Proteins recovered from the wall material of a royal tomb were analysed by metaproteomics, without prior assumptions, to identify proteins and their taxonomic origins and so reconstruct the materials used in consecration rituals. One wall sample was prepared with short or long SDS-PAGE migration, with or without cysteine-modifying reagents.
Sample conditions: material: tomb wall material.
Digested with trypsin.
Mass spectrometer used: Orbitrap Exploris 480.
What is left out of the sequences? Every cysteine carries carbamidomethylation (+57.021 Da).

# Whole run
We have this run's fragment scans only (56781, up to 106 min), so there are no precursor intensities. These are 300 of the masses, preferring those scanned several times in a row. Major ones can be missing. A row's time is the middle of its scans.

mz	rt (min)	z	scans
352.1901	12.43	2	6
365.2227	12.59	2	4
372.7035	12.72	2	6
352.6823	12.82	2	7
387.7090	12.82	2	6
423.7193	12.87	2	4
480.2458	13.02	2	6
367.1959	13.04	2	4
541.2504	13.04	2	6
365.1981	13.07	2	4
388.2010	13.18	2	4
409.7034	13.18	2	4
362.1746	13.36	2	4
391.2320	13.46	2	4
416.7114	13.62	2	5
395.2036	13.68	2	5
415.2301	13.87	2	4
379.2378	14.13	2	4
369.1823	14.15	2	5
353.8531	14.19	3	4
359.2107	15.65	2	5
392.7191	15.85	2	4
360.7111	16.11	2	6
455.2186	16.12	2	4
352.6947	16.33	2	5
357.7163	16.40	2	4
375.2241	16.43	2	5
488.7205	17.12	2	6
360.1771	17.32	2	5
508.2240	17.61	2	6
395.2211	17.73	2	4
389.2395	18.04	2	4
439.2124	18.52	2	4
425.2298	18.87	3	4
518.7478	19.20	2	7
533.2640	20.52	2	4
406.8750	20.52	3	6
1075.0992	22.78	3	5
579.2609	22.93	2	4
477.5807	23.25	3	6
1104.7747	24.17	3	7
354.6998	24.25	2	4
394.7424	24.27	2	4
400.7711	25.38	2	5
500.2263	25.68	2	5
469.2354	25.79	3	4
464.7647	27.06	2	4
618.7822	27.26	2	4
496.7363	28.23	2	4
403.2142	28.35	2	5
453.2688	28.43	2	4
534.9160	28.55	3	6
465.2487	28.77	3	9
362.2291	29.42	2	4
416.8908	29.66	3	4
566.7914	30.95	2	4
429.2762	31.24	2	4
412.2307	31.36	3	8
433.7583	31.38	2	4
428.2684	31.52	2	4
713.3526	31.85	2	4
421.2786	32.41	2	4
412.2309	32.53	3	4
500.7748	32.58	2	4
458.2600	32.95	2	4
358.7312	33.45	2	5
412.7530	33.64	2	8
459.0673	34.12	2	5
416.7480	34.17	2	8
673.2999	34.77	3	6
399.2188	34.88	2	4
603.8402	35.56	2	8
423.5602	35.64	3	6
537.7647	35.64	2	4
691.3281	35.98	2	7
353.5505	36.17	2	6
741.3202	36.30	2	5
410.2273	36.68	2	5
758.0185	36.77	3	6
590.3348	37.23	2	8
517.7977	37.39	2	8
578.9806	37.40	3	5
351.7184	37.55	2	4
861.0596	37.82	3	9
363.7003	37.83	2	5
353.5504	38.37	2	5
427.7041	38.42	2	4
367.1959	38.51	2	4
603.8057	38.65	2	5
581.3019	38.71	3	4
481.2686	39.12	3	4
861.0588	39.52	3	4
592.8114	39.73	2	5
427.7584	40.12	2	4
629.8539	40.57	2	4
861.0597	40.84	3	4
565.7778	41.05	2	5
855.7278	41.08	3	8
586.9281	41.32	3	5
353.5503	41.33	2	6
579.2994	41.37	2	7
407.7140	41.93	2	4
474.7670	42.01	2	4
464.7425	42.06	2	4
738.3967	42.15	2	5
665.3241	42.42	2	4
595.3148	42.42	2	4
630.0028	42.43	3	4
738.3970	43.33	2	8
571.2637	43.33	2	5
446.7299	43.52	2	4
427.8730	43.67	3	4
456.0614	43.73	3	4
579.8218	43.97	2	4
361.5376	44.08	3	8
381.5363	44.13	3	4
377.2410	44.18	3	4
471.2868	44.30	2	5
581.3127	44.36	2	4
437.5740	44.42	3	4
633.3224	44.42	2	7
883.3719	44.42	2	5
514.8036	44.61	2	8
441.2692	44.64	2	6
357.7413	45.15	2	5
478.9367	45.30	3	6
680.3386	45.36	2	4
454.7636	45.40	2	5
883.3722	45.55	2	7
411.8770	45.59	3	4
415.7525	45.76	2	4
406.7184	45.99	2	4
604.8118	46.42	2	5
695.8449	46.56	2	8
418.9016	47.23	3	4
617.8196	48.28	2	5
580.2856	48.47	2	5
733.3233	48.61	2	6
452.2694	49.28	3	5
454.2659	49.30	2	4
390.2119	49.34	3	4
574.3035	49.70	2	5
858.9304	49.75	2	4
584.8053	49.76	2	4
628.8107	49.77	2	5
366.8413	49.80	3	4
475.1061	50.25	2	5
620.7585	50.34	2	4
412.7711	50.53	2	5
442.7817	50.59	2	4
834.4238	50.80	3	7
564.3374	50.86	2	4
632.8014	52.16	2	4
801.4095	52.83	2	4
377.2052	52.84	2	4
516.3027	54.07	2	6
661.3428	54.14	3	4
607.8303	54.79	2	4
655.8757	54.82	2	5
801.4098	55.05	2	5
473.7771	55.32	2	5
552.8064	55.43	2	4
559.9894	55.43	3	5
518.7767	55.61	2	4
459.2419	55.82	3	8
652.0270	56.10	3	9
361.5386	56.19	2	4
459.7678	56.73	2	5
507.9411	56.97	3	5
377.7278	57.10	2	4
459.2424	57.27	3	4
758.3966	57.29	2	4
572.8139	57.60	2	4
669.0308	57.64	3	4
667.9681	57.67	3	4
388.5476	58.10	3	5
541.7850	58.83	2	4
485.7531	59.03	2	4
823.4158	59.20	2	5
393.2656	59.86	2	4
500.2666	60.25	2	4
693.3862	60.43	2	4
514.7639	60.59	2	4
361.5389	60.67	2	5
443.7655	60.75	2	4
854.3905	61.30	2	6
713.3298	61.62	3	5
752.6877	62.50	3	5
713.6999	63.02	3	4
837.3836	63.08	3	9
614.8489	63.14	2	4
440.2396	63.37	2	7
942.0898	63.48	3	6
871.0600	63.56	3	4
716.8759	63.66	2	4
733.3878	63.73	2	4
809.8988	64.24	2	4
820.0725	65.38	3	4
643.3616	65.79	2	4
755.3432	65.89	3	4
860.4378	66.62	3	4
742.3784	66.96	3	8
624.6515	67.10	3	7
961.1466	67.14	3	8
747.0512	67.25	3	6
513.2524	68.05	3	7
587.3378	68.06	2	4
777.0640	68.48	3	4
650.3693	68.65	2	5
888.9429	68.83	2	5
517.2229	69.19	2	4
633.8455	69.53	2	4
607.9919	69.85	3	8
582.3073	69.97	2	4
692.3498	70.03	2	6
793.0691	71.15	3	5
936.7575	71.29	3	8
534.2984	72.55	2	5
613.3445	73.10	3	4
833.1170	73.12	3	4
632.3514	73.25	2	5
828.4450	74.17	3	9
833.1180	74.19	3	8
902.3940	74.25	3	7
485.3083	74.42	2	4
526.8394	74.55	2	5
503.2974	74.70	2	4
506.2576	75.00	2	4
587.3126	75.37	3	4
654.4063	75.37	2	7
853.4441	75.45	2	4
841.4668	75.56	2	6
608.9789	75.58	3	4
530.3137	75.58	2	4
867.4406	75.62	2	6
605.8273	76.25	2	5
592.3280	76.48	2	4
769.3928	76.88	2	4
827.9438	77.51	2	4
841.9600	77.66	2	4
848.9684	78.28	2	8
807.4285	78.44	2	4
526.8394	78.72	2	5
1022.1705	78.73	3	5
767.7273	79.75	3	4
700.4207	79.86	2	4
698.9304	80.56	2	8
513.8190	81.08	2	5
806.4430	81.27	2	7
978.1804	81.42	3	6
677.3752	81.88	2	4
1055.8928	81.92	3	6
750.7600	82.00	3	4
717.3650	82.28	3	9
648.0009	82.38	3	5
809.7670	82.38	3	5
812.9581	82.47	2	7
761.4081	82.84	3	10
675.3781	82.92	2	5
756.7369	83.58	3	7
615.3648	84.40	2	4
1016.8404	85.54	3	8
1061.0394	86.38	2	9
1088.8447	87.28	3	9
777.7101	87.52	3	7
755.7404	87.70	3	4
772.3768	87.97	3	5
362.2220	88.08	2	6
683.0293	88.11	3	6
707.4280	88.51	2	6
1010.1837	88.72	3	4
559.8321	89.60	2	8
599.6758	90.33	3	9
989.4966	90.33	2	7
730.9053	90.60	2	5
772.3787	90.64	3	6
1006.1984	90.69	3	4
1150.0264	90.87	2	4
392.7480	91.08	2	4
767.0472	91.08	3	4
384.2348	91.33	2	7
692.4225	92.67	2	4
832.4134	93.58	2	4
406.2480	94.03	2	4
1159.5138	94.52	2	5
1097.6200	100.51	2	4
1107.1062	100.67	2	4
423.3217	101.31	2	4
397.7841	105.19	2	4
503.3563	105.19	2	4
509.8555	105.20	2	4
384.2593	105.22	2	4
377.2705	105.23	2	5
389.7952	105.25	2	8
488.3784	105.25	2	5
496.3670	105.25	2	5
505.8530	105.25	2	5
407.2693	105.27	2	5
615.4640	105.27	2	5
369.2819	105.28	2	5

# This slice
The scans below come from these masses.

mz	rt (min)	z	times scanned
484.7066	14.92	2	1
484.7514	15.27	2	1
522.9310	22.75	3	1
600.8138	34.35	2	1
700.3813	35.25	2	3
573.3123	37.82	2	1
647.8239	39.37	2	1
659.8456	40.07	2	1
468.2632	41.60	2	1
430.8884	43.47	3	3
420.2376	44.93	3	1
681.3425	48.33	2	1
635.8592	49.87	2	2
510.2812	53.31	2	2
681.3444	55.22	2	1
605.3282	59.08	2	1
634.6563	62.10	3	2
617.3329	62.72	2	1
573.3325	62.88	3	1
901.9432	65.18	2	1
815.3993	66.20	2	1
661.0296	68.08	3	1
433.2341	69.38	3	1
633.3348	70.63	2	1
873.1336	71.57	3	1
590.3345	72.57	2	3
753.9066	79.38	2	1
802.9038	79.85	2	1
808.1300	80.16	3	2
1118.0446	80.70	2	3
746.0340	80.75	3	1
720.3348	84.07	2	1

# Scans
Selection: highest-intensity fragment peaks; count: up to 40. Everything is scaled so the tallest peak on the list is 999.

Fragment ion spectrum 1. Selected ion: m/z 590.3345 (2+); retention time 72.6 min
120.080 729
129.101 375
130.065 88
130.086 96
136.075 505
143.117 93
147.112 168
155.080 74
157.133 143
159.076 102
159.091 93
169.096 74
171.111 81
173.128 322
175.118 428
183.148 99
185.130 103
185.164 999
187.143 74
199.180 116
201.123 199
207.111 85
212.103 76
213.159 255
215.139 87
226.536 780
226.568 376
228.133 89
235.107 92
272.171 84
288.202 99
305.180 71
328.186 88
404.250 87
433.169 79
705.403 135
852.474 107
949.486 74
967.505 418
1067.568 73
Explained peaks: 120.08 [imm F]; 129.10 [y1-H2O]; 130.09 [y1-NH3]; 147.11 [y1]; 185.16 [a2]; 213.16 [b2]; 305.18 [y3]; 328.19 [b3]; 404.25 [y4]; 705.40 [y7]; 852.47 [y8]; 949.49 [y9-H2O]; 967.51 [y9]
Best match: LVDFTSIVASK
Probability: 0.99

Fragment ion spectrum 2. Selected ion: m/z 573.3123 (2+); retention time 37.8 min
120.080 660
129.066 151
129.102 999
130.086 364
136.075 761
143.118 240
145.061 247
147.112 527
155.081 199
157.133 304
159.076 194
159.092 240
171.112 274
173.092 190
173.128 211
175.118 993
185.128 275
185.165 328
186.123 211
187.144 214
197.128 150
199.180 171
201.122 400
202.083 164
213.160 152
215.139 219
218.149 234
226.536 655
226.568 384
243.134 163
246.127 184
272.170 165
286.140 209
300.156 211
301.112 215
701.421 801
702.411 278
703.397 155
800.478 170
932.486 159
Explained peaks: 129.10 [y1-H2O]; 130.09 [y1-NH3]; 145.06 [b2]; 147.11 [y1]; 201.12 [y2-NH3]; 218.15 [y2]; 300.16 [int(GLE)]; 701.42 [y7]; 800.48 [y8]
Best match: SGSNVGLELAAK
Probability: 0.90

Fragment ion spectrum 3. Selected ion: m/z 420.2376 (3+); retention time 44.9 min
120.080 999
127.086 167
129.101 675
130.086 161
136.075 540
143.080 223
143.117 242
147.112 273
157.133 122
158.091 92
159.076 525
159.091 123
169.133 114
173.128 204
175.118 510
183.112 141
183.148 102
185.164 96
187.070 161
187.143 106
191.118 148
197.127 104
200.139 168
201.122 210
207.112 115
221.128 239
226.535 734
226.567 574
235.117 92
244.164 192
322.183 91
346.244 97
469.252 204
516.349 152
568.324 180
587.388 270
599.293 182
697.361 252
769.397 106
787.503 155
Explained peaks: 129.10 [y1-H2O]; 130.09 [y1-NH3]; 147.11 [y1]; 159.08 [a2]; 187.07 [b2]; 346.24 [y3]; 516.35 [y5]; 587.39 [y6]; 787.50 [y8]
Best match: DAGDLSIAGIAKK
Probability: 0.99

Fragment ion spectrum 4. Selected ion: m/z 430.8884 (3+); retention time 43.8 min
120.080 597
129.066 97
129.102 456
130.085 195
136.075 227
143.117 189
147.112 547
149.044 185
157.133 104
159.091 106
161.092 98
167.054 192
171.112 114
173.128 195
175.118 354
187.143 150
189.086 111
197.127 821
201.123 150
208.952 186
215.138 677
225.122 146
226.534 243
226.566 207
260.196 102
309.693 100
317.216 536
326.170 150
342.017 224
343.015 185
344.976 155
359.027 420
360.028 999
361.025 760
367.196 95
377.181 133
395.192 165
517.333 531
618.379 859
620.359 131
Explained peaks: nothing assigned
Best match: none found

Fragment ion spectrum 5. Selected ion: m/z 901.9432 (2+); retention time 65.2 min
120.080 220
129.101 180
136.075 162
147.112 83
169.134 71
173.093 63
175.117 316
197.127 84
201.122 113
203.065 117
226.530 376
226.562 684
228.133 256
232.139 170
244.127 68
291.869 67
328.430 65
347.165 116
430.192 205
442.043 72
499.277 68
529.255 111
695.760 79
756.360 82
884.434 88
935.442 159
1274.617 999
Explained peaks: 169.13 [int(VP-CO)]; 175.12 [y1]; 197.13 [int(VP)]; 203.07 [b2]; 228.13 [int(LN)]; 232.14 [y2]; 347.17 [y3]; 430.19 [b4]; 529.26 [b5]; 935.44 [y9]; 1274.62 [y12]
Best match: SDLNVPLEGTTITDDGR
Probability: 0.90

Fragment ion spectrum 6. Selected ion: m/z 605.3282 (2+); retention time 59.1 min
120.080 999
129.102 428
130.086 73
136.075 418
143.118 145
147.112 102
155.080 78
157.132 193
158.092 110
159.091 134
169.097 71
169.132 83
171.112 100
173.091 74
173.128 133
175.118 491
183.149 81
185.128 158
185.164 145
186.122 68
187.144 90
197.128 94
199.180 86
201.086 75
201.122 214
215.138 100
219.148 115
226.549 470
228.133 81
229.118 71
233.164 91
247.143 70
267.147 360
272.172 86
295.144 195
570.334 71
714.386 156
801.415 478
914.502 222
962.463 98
Explained peaks: 120.08 [imm F]; 158.09 [y1-NH3]; 169.10 [int(AP)]; 173.13 [int(IS-CO)]; 175.12 [y1]; 201.12 [int(IS)]; 228.13 [int(LN)]; 267.15 [a2]; 295.14 [b2]; 570.33 [y5]; 714.39 [y7]; 801.42 [y8]; 914.50 [y9]
Best match: FFISGSAPLNR via the M+1 peak
Probability: 0.99

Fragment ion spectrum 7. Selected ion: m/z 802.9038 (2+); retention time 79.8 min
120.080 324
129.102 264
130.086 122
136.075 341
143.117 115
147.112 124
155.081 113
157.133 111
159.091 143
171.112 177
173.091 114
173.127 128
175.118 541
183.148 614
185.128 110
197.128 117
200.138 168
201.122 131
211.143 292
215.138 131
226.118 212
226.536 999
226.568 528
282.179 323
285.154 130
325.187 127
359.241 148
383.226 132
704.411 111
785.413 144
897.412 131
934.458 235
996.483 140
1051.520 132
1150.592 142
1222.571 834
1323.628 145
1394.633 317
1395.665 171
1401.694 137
Explained peaks: 136.08 [imm Y]; 175.12 [y1]; 183.15 [a2]; 211.14 [b2]; 282.18 [b3]; 383.23 [b4]; 897.41 [y7]; 996.48 [y8]; 1222.57 [y10]; 1323.63 [y11]
Best match: PIATPEVYAEMLDR
Probability: 0.90

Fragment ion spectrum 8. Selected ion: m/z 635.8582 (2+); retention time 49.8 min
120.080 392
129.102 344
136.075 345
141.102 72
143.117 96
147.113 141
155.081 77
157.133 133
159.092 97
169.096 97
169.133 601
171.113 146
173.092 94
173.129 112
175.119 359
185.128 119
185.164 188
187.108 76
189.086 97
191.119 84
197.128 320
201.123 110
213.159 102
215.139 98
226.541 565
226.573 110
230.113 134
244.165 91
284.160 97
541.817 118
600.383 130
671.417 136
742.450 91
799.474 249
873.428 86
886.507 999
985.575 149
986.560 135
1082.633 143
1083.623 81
Explained peaks: 175.12 [y1]; 189.09 [b2]; 284.16 [int(PVS)]; 541.82 [y12 2+]; 600.38 [y6]; 671.42 [y7]; 742.45 [y8]; 799.47 [y9]; 886.51 [y10]; 985.58 [y11]; 1082.63 [y12]
Best match: STPVSGAAAALVAR
Probability: 0.99

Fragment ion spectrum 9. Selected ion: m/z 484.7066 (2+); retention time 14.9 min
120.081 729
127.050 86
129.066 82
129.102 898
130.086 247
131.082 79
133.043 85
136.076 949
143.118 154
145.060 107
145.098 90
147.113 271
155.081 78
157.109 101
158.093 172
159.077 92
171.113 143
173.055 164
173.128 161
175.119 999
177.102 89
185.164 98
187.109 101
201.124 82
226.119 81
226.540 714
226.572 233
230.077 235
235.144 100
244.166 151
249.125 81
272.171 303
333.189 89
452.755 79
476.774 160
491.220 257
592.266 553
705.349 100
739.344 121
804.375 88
Explained peaks: 120.08 [imm F]; 145.06 [a2]; 157.11 [y1-H2O]; 158.09 [y1-NH3]; 173.06 [b2]; 175.12 [y1]; 230.08 [b3]; 491.22 [y4]; 592.27 [y5]; 739.34 [y6]
Best match: DGGFTSNDR
Probability: 0.99

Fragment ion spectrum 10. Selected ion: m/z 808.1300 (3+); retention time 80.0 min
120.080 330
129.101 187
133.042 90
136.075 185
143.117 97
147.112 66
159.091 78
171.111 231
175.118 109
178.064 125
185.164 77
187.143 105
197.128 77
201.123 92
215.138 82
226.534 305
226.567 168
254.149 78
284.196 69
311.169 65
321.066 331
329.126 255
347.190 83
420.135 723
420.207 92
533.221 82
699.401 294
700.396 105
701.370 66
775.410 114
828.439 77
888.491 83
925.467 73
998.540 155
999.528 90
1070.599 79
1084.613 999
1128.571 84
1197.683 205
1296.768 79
Explained peaks: 120.08 [imm F]; 129.10 [y1-H2O]; 143.12 [a2]; 147.11 [y1]; 171.11 [b2]; 254.15 [int(PGV)]; 284.20 [b3]; 347.19 [y3]; 699.40 [y7]; 701.37 [y14 2+]; 828.44 [y8]; 998.54 [y10]
Best match: VALSAPLKQIAFNAGLEPGVVAEK
Probability: 0.90

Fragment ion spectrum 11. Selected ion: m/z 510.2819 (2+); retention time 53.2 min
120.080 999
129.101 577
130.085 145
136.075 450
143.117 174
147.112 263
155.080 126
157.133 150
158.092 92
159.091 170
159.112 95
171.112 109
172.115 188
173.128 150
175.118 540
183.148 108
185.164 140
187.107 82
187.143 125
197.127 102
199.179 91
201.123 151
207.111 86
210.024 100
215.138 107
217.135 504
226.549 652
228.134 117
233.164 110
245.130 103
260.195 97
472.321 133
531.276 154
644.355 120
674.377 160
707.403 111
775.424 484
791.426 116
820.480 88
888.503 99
Explained peaks: 158.09 [y1-NH3]; 175.12 [y1]; 217.14 [a2]; 245.13 [b2]; 472.32 [y4]; 674.38 [y6]; 775.42 [y7]; 888.50 [y8]
Best match: MLTSDLALR
Probability: 0.99

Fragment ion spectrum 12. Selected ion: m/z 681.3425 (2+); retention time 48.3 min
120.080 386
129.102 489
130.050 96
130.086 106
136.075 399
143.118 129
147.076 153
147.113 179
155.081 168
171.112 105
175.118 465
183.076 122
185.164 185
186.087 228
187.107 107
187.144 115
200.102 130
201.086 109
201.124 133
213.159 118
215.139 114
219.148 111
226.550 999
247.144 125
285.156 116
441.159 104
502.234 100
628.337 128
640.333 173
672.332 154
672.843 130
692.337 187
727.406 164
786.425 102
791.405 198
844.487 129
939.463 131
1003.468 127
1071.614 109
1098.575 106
Explained peaks: 175.12 [y1]; 183.08 [b2-NH3]; 200.10 [b2]; 441.16 [b4-NH3]; 628.34 [y6-CH4SO]; 672.33 [p-H2O 2+]; 692.34 [y6]; 727.41 [y7-CH4SO]; 791.41 [y7]; 1098.58 [y10-CH4SO]
Best match: QAEELVQ[Deamidated]AGLM[Oxidation]R
Probability: 0.40

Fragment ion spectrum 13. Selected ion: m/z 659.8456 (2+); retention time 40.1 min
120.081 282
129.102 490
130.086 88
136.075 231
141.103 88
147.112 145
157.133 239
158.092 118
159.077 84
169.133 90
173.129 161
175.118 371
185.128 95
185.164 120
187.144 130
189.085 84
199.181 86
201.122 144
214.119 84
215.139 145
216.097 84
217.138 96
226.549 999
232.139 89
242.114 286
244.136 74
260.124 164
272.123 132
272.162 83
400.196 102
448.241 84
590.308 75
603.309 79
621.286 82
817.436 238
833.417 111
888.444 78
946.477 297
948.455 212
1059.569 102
Explained peaks: 129.10 [y1-H2O]; 130.09 [y1-NH3]; 147.11 [y1]; 189.09 [b2]; 214.12 [int(AAA)]; 242.11 [b3-H2O]; 260.12 [b3]; 272.12 [int(AAE)]; 448.24 [y4]; 590.31 [y6]; 817.44 [y9]; 946.48 [y10]; 1059.57 [y11]
Best match: TSAIEGGLAAAETK
Probability: 0.99

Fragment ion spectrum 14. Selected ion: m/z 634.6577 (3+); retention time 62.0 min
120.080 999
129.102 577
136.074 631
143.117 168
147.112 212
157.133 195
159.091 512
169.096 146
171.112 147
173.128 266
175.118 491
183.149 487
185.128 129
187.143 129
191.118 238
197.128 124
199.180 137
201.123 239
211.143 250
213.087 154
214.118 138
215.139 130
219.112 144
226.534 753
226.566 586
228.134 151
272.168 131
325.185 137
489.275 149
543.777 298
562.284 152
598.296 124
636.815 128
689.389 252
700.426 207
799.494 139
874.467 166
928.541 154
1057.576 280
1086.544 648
Explained peaks: 120.08 [imm F]; 159.09 [imm W]; 175.12 [y1]; 191.12 [a2]; 219.11 [b2]; 325.19 [int(PLN)]; 489.28 [y4]; 543.78 [y10 2+]; 598.30 [int(PLNSW)]; 636.82 [y11 2+]; 689.39 [y6]; 874.47 [y8]; 1086.54 [y10]
Best match: FAPLNSWPDNASLDKAR
Probability: 0.90

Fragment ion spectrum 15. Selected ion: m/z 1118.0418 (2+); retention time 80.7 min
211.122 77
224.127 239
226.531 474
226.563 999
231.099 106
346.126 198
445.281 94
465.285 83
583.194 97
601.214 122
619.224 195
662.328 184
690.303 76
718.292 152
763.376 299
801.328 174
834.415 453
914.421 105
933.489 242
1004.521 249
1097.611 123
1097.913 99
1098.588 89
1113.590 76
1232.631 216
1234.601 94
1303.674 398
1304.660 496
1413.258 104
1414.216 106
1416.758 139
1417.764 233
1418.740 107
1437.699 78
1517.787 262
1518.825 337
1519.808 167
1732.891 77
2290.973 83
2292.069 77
Explained peaks: 231.10 [int(ET)]; 346.13 [int(TED)]; 445.28 [y4]; 601.21 [b6-H2O]; 619.22 [b6]; 662.33 [y6]; 718.29 [b7]; 763.38 [y7]; 801.33 [b8-H2O]; 834.42 [y8]; 914.42 [b9-H2O]; 933.49 [y9]; 1004.52 [y10]; 1232.63 [y12]; 1303.67 [y13]; 1416.76 [y14]; 1417.76 [y14 13C]; 1517.79 [y15]
Best match: SGETEDVTIADLAVATGCGQIK
Probability: 0.99

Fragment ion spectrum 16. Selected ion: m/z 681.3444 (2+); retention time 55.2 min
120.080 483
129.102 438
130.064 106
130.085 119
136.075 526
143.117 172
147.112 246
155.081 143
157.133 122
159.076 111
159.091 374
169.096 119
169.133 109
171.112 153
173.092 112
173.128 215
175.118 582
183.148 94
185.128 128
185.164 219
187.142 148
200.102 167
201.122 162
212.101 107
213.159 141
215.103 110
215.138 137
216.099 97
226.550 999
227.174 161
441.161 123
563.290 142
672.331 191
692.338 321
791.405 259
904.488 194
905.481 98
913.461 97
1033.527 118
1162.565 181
Explained peaks: 175.12 [y1]; 200.10 [b2]; 441.16 [b4-NH3]; 563.29 [y5]; 672.33 [p-H2O 2+]; 692.34 [y6]; 791.41 [y7]; 904.49 [y8]; 1033.53 [y9]; 1162.57 [y10]
Best match: QAEELVQ[Deamidated]AGLM[Oxidation]R
Probability: 0.90

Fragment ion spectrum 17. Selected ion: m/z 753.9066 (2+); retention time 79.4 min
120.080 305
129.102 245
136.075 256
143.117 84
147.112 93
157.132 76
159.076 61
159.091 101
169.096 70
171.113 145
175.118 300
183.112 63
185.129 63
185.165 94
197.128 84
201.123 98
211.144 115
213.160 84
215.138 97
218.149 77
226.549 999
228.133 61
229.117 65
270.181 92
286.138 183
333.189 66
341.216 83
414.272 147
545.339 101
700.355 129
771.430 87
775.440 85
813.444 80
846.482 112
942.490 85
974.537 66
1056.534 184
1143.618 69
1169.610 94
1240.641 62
Explained peaks: 129.10 [y1-H2O]; 136.08 [imm Y]; 147.11 [y1]; 201.12 [y2-NH3]; 218.15 [y2]; 414.27 [y4]; 1143.62 [y11]
Best match: YSLTSIEDLAPVAK
Probability: 0.90

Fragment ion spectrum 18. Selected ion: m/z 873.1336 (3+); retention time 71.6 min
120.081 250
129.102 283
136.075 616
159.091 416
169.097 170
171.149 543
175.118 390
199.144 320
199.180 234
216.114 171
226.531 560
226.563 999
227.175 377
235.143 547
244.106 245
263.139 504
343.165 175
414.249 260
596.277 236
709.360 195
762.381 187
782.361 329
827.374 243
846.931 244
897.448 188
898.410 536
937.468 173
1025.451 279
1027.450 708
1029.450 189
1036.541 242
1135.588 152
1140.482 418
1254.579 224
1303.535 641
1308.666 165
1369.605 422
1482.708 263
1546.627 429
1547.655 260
Explained peaks: 136.08 [imm Y]; 175.12 [y1]; 199.18 [a2]; 227.18 [b2]; 709.36 [y6]; 846.93 [y17 2+]; 897.45 [y18 2+]; 937.47 [y8]; 1036.54 [y9]
Best match: IILQQEVTGLGSAGDVVEVKDGYAR
Probability: 0.90

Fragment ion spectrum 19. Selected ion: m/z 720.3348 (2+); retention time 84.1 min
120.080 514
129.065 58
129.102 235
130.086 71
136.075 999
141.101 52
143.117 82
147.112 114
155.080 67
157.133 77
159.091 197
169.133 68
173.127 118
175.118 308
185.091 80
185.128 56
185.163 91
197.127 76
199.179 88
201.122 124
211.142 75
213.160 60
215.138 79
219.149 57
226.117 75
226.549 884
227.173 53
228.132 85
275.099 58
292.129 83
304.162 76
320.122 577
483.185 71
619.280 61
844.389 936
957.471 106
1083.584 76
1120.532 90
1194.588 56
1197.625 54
Explained peaks: 129.07 [a1]; 136.08 [imm Y]; 159.09 [imm W]; 175.12 [y1]; 211.14 [int(IP)]; 226.12 [int(PQ)]; 292.13 [a2]; 304.16 [y2]; 320.12 [b2]; 483.19 [b3]; 619.28 [y4]; 844.39 [y6]; 957.47 [y7]; 1120.53 [y8]
Best match: [Acetyl]-NYYIPQWEER
Probability: 0.99

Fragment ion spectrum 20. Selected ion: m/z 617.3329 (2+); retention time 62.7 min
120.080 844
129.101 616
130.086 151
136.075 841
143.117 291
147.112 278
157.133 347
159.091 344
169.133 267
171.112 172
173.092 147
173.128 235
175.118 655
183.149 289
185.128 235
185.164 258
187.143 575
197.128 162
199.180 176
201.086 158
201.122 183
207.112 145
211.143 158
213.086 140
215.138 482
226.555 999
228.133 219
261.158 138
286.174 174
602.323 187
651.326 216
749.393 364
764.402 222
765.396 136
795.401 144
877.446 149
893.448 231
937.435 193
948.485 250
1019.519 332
Explained peaks: 120.08 [imm F]; 175.12 [y1]; 187.14 [a2]; 197.13 [b2-H2O]; 215.14 [b2]; 286.17 [b3]; 602.32 [y5]; 749.39 [y6]; 877.45 [y7]; 948.49 [y8]; 1019.52 [y9]
Best match: TLAAQFANELR
Probability: 0.98

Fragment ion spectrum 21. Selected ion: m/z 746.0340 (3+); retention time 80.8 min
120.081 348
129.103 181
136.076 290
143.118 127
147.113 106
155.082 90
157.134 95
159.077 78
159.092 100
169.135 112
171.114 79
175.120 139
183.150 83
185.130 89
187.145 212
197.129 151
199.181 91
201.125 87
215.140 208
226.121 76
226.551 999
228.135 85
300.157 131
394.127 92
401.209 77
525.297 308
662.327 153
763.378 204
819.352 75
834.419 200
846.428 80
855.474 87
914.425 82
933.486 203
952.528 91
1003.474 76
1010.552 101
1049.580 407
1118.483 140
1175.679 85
Explained peaks: 129.10 [y1-H2O]; 147.11 [y1]; 662.33 [y6]; 763.38 [y7]; 819.35 [b8]; 834.42 [y8]; 914.43 [b9-H2O]; 933.49 [y9]; 1003.47 [b10]; 1118.48 [b11]
Best match: SGETEDVTIADLAVATGCGQIK via the M+1 peak
Probability: 0.90

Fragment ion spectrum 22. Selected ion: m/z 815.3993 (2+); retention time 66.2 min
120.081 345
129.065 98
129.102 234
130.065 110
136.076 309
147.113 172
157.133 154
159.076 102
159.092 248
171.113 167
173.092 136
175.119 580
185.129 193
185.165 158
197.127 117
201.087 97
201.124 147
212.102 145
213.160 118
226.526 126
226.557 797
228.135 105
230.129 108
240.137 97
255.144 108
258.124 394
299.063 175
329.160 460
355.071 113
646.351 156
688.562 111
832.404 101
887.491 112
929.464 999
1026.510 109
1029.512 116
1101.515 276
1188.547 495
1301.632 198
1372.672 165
Explained peaks: 157.13 [int(AL-CO)]; 159.09 [imm W]; 173.09 [int(AT)]; 175.12 [y1]; 185.13 [int(AL)]; 201.12 [int(LS)]; 230.13 [a2]; 258.12 [b2]; 329.16 [b3]; 646.35 [y6]; 929.46 [y9]; 1101.52 [y11]; 1188.55 [y12]; 1301.63 [y13]; 1372.67 [y14]
Best match: WAALSGDPADIAATDR
Probability: 0.99

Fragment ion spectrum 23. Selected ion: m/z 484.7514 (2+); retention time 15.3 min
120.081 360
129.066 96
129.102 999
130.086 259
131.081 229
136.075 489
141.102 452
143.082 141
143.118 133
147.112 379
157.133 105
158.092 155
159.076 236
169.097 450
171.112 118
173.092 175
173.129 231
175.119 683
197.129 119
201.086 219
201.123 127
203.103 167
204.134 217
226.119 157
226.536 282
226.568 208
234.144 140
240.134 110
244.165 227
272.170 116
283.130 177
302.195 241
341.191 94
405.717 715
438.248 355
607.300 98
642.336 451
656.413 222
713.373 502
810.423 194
Explained peaks: 120.08 [imm F]; 129.10 [y1-H2O]; 130.09 [y1-NH3]; 131.08 [a2]; 147.11 [y1]; 159.08 [b2]; 204.13 [y2]; 226.12 [int(PAG)]; 341.19 [y3]; 405.72 [y8 2+]; 438.25 [y4]; 607.30 [int(PAGFPH)]; 642.34 [y6]; 713.37 [y7]; 810.42 [y8]
Best match: GTPAGFPHGK
Probability: 0.99

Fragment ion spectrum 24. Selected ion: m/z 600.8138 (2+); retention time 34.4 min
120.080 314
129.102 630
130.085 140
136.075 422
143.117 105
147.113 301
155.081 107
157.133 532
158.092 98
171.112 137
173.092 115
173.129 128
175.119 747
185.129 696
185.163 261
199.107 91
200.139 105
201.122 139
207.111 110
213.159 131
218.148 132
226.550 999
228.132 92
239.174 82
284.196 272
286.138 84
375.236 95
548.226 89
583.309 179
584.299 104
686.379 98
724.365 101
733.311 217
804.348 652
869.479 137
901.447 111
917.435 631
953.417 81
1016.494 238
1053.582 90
Explained peaks: 157.13 [a2]; 158.09 [y1-NH3]; 175.12 [y1]; 185.13 [b2]; 185.16 [int(LV-CO)]; 213.16 [int(LV)]; 284.20 [b3]; 548.23 [y4]; 733.31 [y6]; 804.35 [y7]; 917.44 [y8]; 1016.49 [y9]
Best match: ALVIANADEER
Probability: 0.99

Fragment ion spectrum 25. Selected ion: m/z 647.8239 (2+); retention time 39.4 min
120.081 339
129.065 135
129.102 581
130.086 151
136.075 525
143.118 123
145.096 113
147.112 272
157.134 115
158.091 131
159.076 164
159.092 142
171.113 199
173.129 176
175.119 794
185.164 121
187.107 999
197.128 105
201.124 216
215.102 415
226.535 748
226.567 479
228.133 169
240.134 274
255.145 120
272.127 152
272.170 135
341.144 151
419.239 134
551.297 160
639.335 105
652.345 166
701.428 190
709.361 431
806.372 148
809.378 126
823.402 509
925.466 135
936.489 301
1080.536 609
Explained peaks: 136.08 [imm Y]; 158.09 [y1-NH3]; 159.08 [int(GT)]; 173.13 [int(SL-CO)]; 175.12 [y1]; 187.11 [a2]; 201.12 [int(SL)]; 215.10 [b2]; 228.13 [int(LN)]; 272.13 [b3]; 341.14 [b4-H2O]; 551.30 [y4]; 652.35 [y5]; 709.36 [y6]; 806.37 [y7-NH3]; 823.40 [y7]; 936.49 [y8]; 1080.54 [y10]
Best match: DVGSLNGTYVNR
Probability: 0.99

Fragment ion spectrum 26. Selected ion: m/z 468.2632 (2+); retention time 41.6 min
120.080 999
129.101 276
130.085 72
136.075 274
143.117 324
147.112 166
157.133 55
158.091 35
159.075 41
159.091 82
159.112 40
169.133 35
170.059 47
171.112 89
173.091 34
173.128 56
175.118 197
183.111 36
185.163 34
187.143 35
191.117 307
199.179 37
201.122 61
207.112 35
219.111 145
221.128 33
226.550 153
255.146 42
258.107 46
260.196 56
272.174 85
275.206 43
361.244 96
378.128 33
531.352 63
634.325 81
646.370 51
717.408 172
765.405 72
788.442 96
Explained peaks: 120.08 [imm F]; 129.10 [y1-H2O]; 130.09 [y1-NH3]; 143.12 [int(AV-CO)]; 147.11 [y1]; 171.11 [int(AV)]; 173.13 [int(VT-CO)]; 183.11 [int(VT-H2O)]; 191.12 [a2]; 201.12 [int(VT)]; 219.11 [b2]; 258.11 [int(AAD)]; 260.20 [y2]; 361.24 [y3]; 531.35 [y5]; 646.37 [y6]; 717.41 [y7]; 788.44 [y8]
Best match: FAADAVTLK
Probability: 0.99

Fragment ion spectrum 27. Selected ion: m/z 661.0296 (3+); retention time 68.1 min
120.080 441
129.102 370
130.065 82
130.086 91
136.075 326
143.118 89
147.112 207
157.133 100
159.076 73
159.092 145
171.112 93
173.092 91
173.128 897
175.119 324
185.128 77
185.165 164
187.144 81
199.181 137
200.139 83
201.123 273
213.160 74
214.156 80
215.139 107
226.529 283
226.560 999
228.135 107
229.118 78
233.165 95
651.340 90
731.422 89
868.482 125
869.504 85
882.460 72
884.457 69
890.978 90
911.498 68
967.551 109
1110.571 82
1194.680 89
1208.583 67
Explained peaks: 129.10 [y1-H2O]; 130.09 [y1-NH3]; 147.11 [y1]; 173.13 [a2]; 201.12 [b2]; 731.42 [y7]; 868.48 [y8]; 882.46 [y17-NH3 2+]; 890.98 [y17 2+]; 967.55 [y9]; 1194.68 [y11]
Best match: SLGSSNQINIVHATVEALK
Probability: 0.90

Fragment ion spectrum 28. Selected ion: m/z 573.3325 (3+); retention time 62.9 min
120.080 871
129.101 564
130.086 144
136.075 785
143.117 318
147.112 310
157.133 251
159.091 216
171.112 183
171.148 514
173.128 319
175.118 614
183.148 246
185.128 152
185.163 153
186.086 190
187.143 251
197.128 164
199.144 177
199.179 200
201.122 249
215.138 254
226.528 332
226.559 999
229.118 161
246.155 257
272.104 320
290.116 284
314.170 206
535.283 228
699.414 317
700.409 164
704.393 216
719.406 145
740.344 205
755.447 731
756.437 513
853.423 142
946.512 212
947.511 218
Explained peaks: 175.12 [y1]
Best match: GPAGPGQ[Deamidated]LDIAVVRLPR via the M+1 peak
Probability: 0.45
Lower-ranked matches: GPAGPGQLDIAVVRLPR via the M+2 peak (0.05); VPMRPHARRIESLR (0.05)

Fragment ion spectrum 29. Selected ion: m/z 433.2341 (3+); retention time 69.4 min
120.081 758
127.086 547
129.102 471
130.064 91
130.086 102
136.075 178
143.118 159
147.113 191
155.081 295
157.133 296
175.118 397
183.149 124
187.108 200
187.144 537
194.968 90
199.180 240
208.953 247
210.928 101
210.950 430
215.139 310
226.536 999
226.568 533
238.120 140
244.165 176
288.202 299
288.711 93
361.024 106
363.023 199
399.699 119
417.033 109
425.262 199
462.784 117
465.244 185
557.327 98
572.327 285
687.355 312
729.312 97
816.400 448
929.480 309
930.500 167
Explained peaks: 120.08 [imm F]; 127.09 [a2]; 155.08 [b2]; 175.12 [y1]; 238.12 [b3-H2O]; 288.20 [y2]; 399.70 [y6-H2O 2+]; 425.26 [y3]; 465.24 [y7 2+]; 572.33 [y4]; 687.36 [y5]; 816.40 [y6]; 929.48 [y7]
Best match: GPTLLEDFHLR
Probability: 0.99

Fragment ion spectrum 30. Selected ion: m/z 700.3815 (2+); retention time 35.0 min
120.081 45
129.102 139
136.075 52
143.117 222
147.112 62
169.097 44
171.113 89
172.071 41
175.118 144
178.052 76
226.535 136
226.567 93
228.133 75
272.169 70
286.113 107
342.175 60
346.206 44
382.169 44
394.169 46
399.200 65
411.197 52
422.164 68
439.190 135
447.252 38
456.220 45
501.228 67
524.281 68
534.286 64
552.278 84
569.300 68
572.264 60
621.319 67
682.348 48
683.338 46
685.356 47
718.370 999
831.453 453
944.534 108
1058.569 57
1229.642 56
Explained peaks: 129.10 [y1-H2O]; 147.11 [y1]; 342.18 [b4]; 346.21 [y4]; 439.19 [b5-NH3]; 447.25 [y5]; 456.22 [b5]; 534.29 [y6]; 552.28 [b6-NH3]; 569.30 [b6]; 831.45 [y9]; 944.53 [y10]; 1058.57 [y11]
Best match: AAAQNIVPTSTGAAK
Probability: 0.98

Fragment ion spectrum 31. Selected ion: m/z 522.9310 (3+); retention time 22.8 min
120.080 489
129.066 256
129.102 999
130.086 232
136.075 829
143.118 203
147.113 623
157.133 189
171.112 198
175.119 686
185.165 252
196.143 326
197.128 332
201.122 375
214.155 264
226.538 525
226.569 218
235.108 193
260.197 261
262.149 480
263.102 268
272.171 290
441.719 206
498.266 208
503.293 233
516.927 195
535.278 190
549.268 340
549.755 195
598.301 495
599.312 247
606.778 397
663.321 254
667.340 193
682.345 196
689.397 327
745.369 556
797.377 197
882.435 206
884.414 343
Explained peaks: 120.08 [imm F]; 175.12 [y1]; 214.16 [a2]; 441.72 [y7 2+]; 516.93 [p-H2O 3+]; 549.27 [y10 2+]; 598.30 [y5]; 606.78 [y11 2+]; 663.32 [y12 2+]; 667.34 [b7-H2O]; 745.37 [y6]; 882.44 [y7]
Best match: QLLDSGAHFGHQTR
Probability: 0.99

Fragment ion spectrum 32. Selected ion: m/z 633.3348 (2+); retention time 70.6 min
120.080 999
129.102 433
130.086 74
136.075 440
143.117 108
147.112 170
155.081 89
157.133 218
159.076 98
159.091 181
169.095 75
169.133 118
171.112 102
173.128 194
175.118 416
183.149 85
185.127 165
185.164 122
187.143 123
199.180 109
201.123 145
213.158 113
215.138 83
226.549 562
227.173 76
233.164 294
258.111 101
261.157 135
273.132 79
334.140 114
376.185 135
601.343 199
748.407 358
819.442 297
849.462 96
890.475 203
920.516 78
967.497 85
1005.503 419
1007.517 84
Explained peaks: 120.08 [imm F]; 143.12 [int(GI-CO)]; 157.13 [int(IA-CO)]; 171.11 [int(GI)]; 175.12 [y1]; 185.13 [int(IA)]; 233.16 [a2]; 261.16 [b2]; 334.14 [int(FDA)]; 376.19 [b3]; 601.34 [y6]; 748.41 [y7]; 819.44 [y8]; 890.48 [y9]; 1005.50 [y10]
Best match: LFDAAFANGIAR
Probability: 0.99

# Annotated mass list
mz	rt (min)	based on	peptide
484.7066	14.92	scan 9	DGGFTSNDR
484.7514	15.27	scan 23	GTPAGFPHGK
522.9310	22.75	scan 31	QLLDSGAHFGHQTR
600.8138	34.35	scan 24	ALVIANADEER
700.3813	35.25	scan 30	AAAQNIVPTSTGAAK
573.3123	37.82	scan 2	SGSNVGLELAAK
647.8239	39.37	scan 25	DVGSLNGTYVNR
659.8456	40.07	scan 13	TSAIEGGLAAAETK
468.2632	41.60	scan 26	FAADAVTLK
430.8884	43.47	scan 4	unassigned
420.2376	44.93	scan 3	DAGDLSIAGIAKK
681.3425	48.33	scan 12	QAEELVQ[Deamidated]AGLM[Oxidation]R (only a guess)
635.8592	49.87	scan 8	STPVSGAAAALVAR
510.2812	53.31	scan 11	MLTSDLALR
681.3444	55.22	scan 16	QAEELVQ[Deamidated]AGLM[Oxidation]R
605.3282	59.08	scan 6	FFISGSAPLNR via the M+1 peak
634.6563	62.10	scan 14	FAPLNSWPDNASLDKAR
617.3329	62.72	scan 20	TLAAQFANELR
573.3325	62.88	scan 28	GPAGPGQ[Deamidated]LDIAVVRLPR via the M+1 peak (only a guess)
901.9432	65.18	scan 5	SDLNVPLEGTTITDDGR
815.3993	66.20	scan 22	WAALSGDPADIAATDR
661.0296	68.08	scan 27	SLGSSNQINIVHATVEALK
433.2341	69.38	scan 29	GPTLLEDFHLR
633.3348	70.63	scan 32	LFDAAFANGIAR
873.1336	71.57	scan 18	IILQQEVTGLGSAGDVVEVKDGYAR
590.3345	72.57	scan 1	LVDFTSIVASK
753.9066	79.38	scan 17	YSLTSIEDLAPVAK
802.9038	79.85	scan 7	PIATPEVYAEMLDR
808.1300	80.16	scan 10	VALSAPLKQIAFNAGLEPGVVAEK
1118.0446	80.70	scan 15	SGETEDVTIADLAVATGCGQIK
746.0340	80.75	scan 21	SGETEDVTIADLAVATGCGQIK via the M+1 peak
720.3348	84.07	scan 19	[Acetyl]-NYYIPQWEER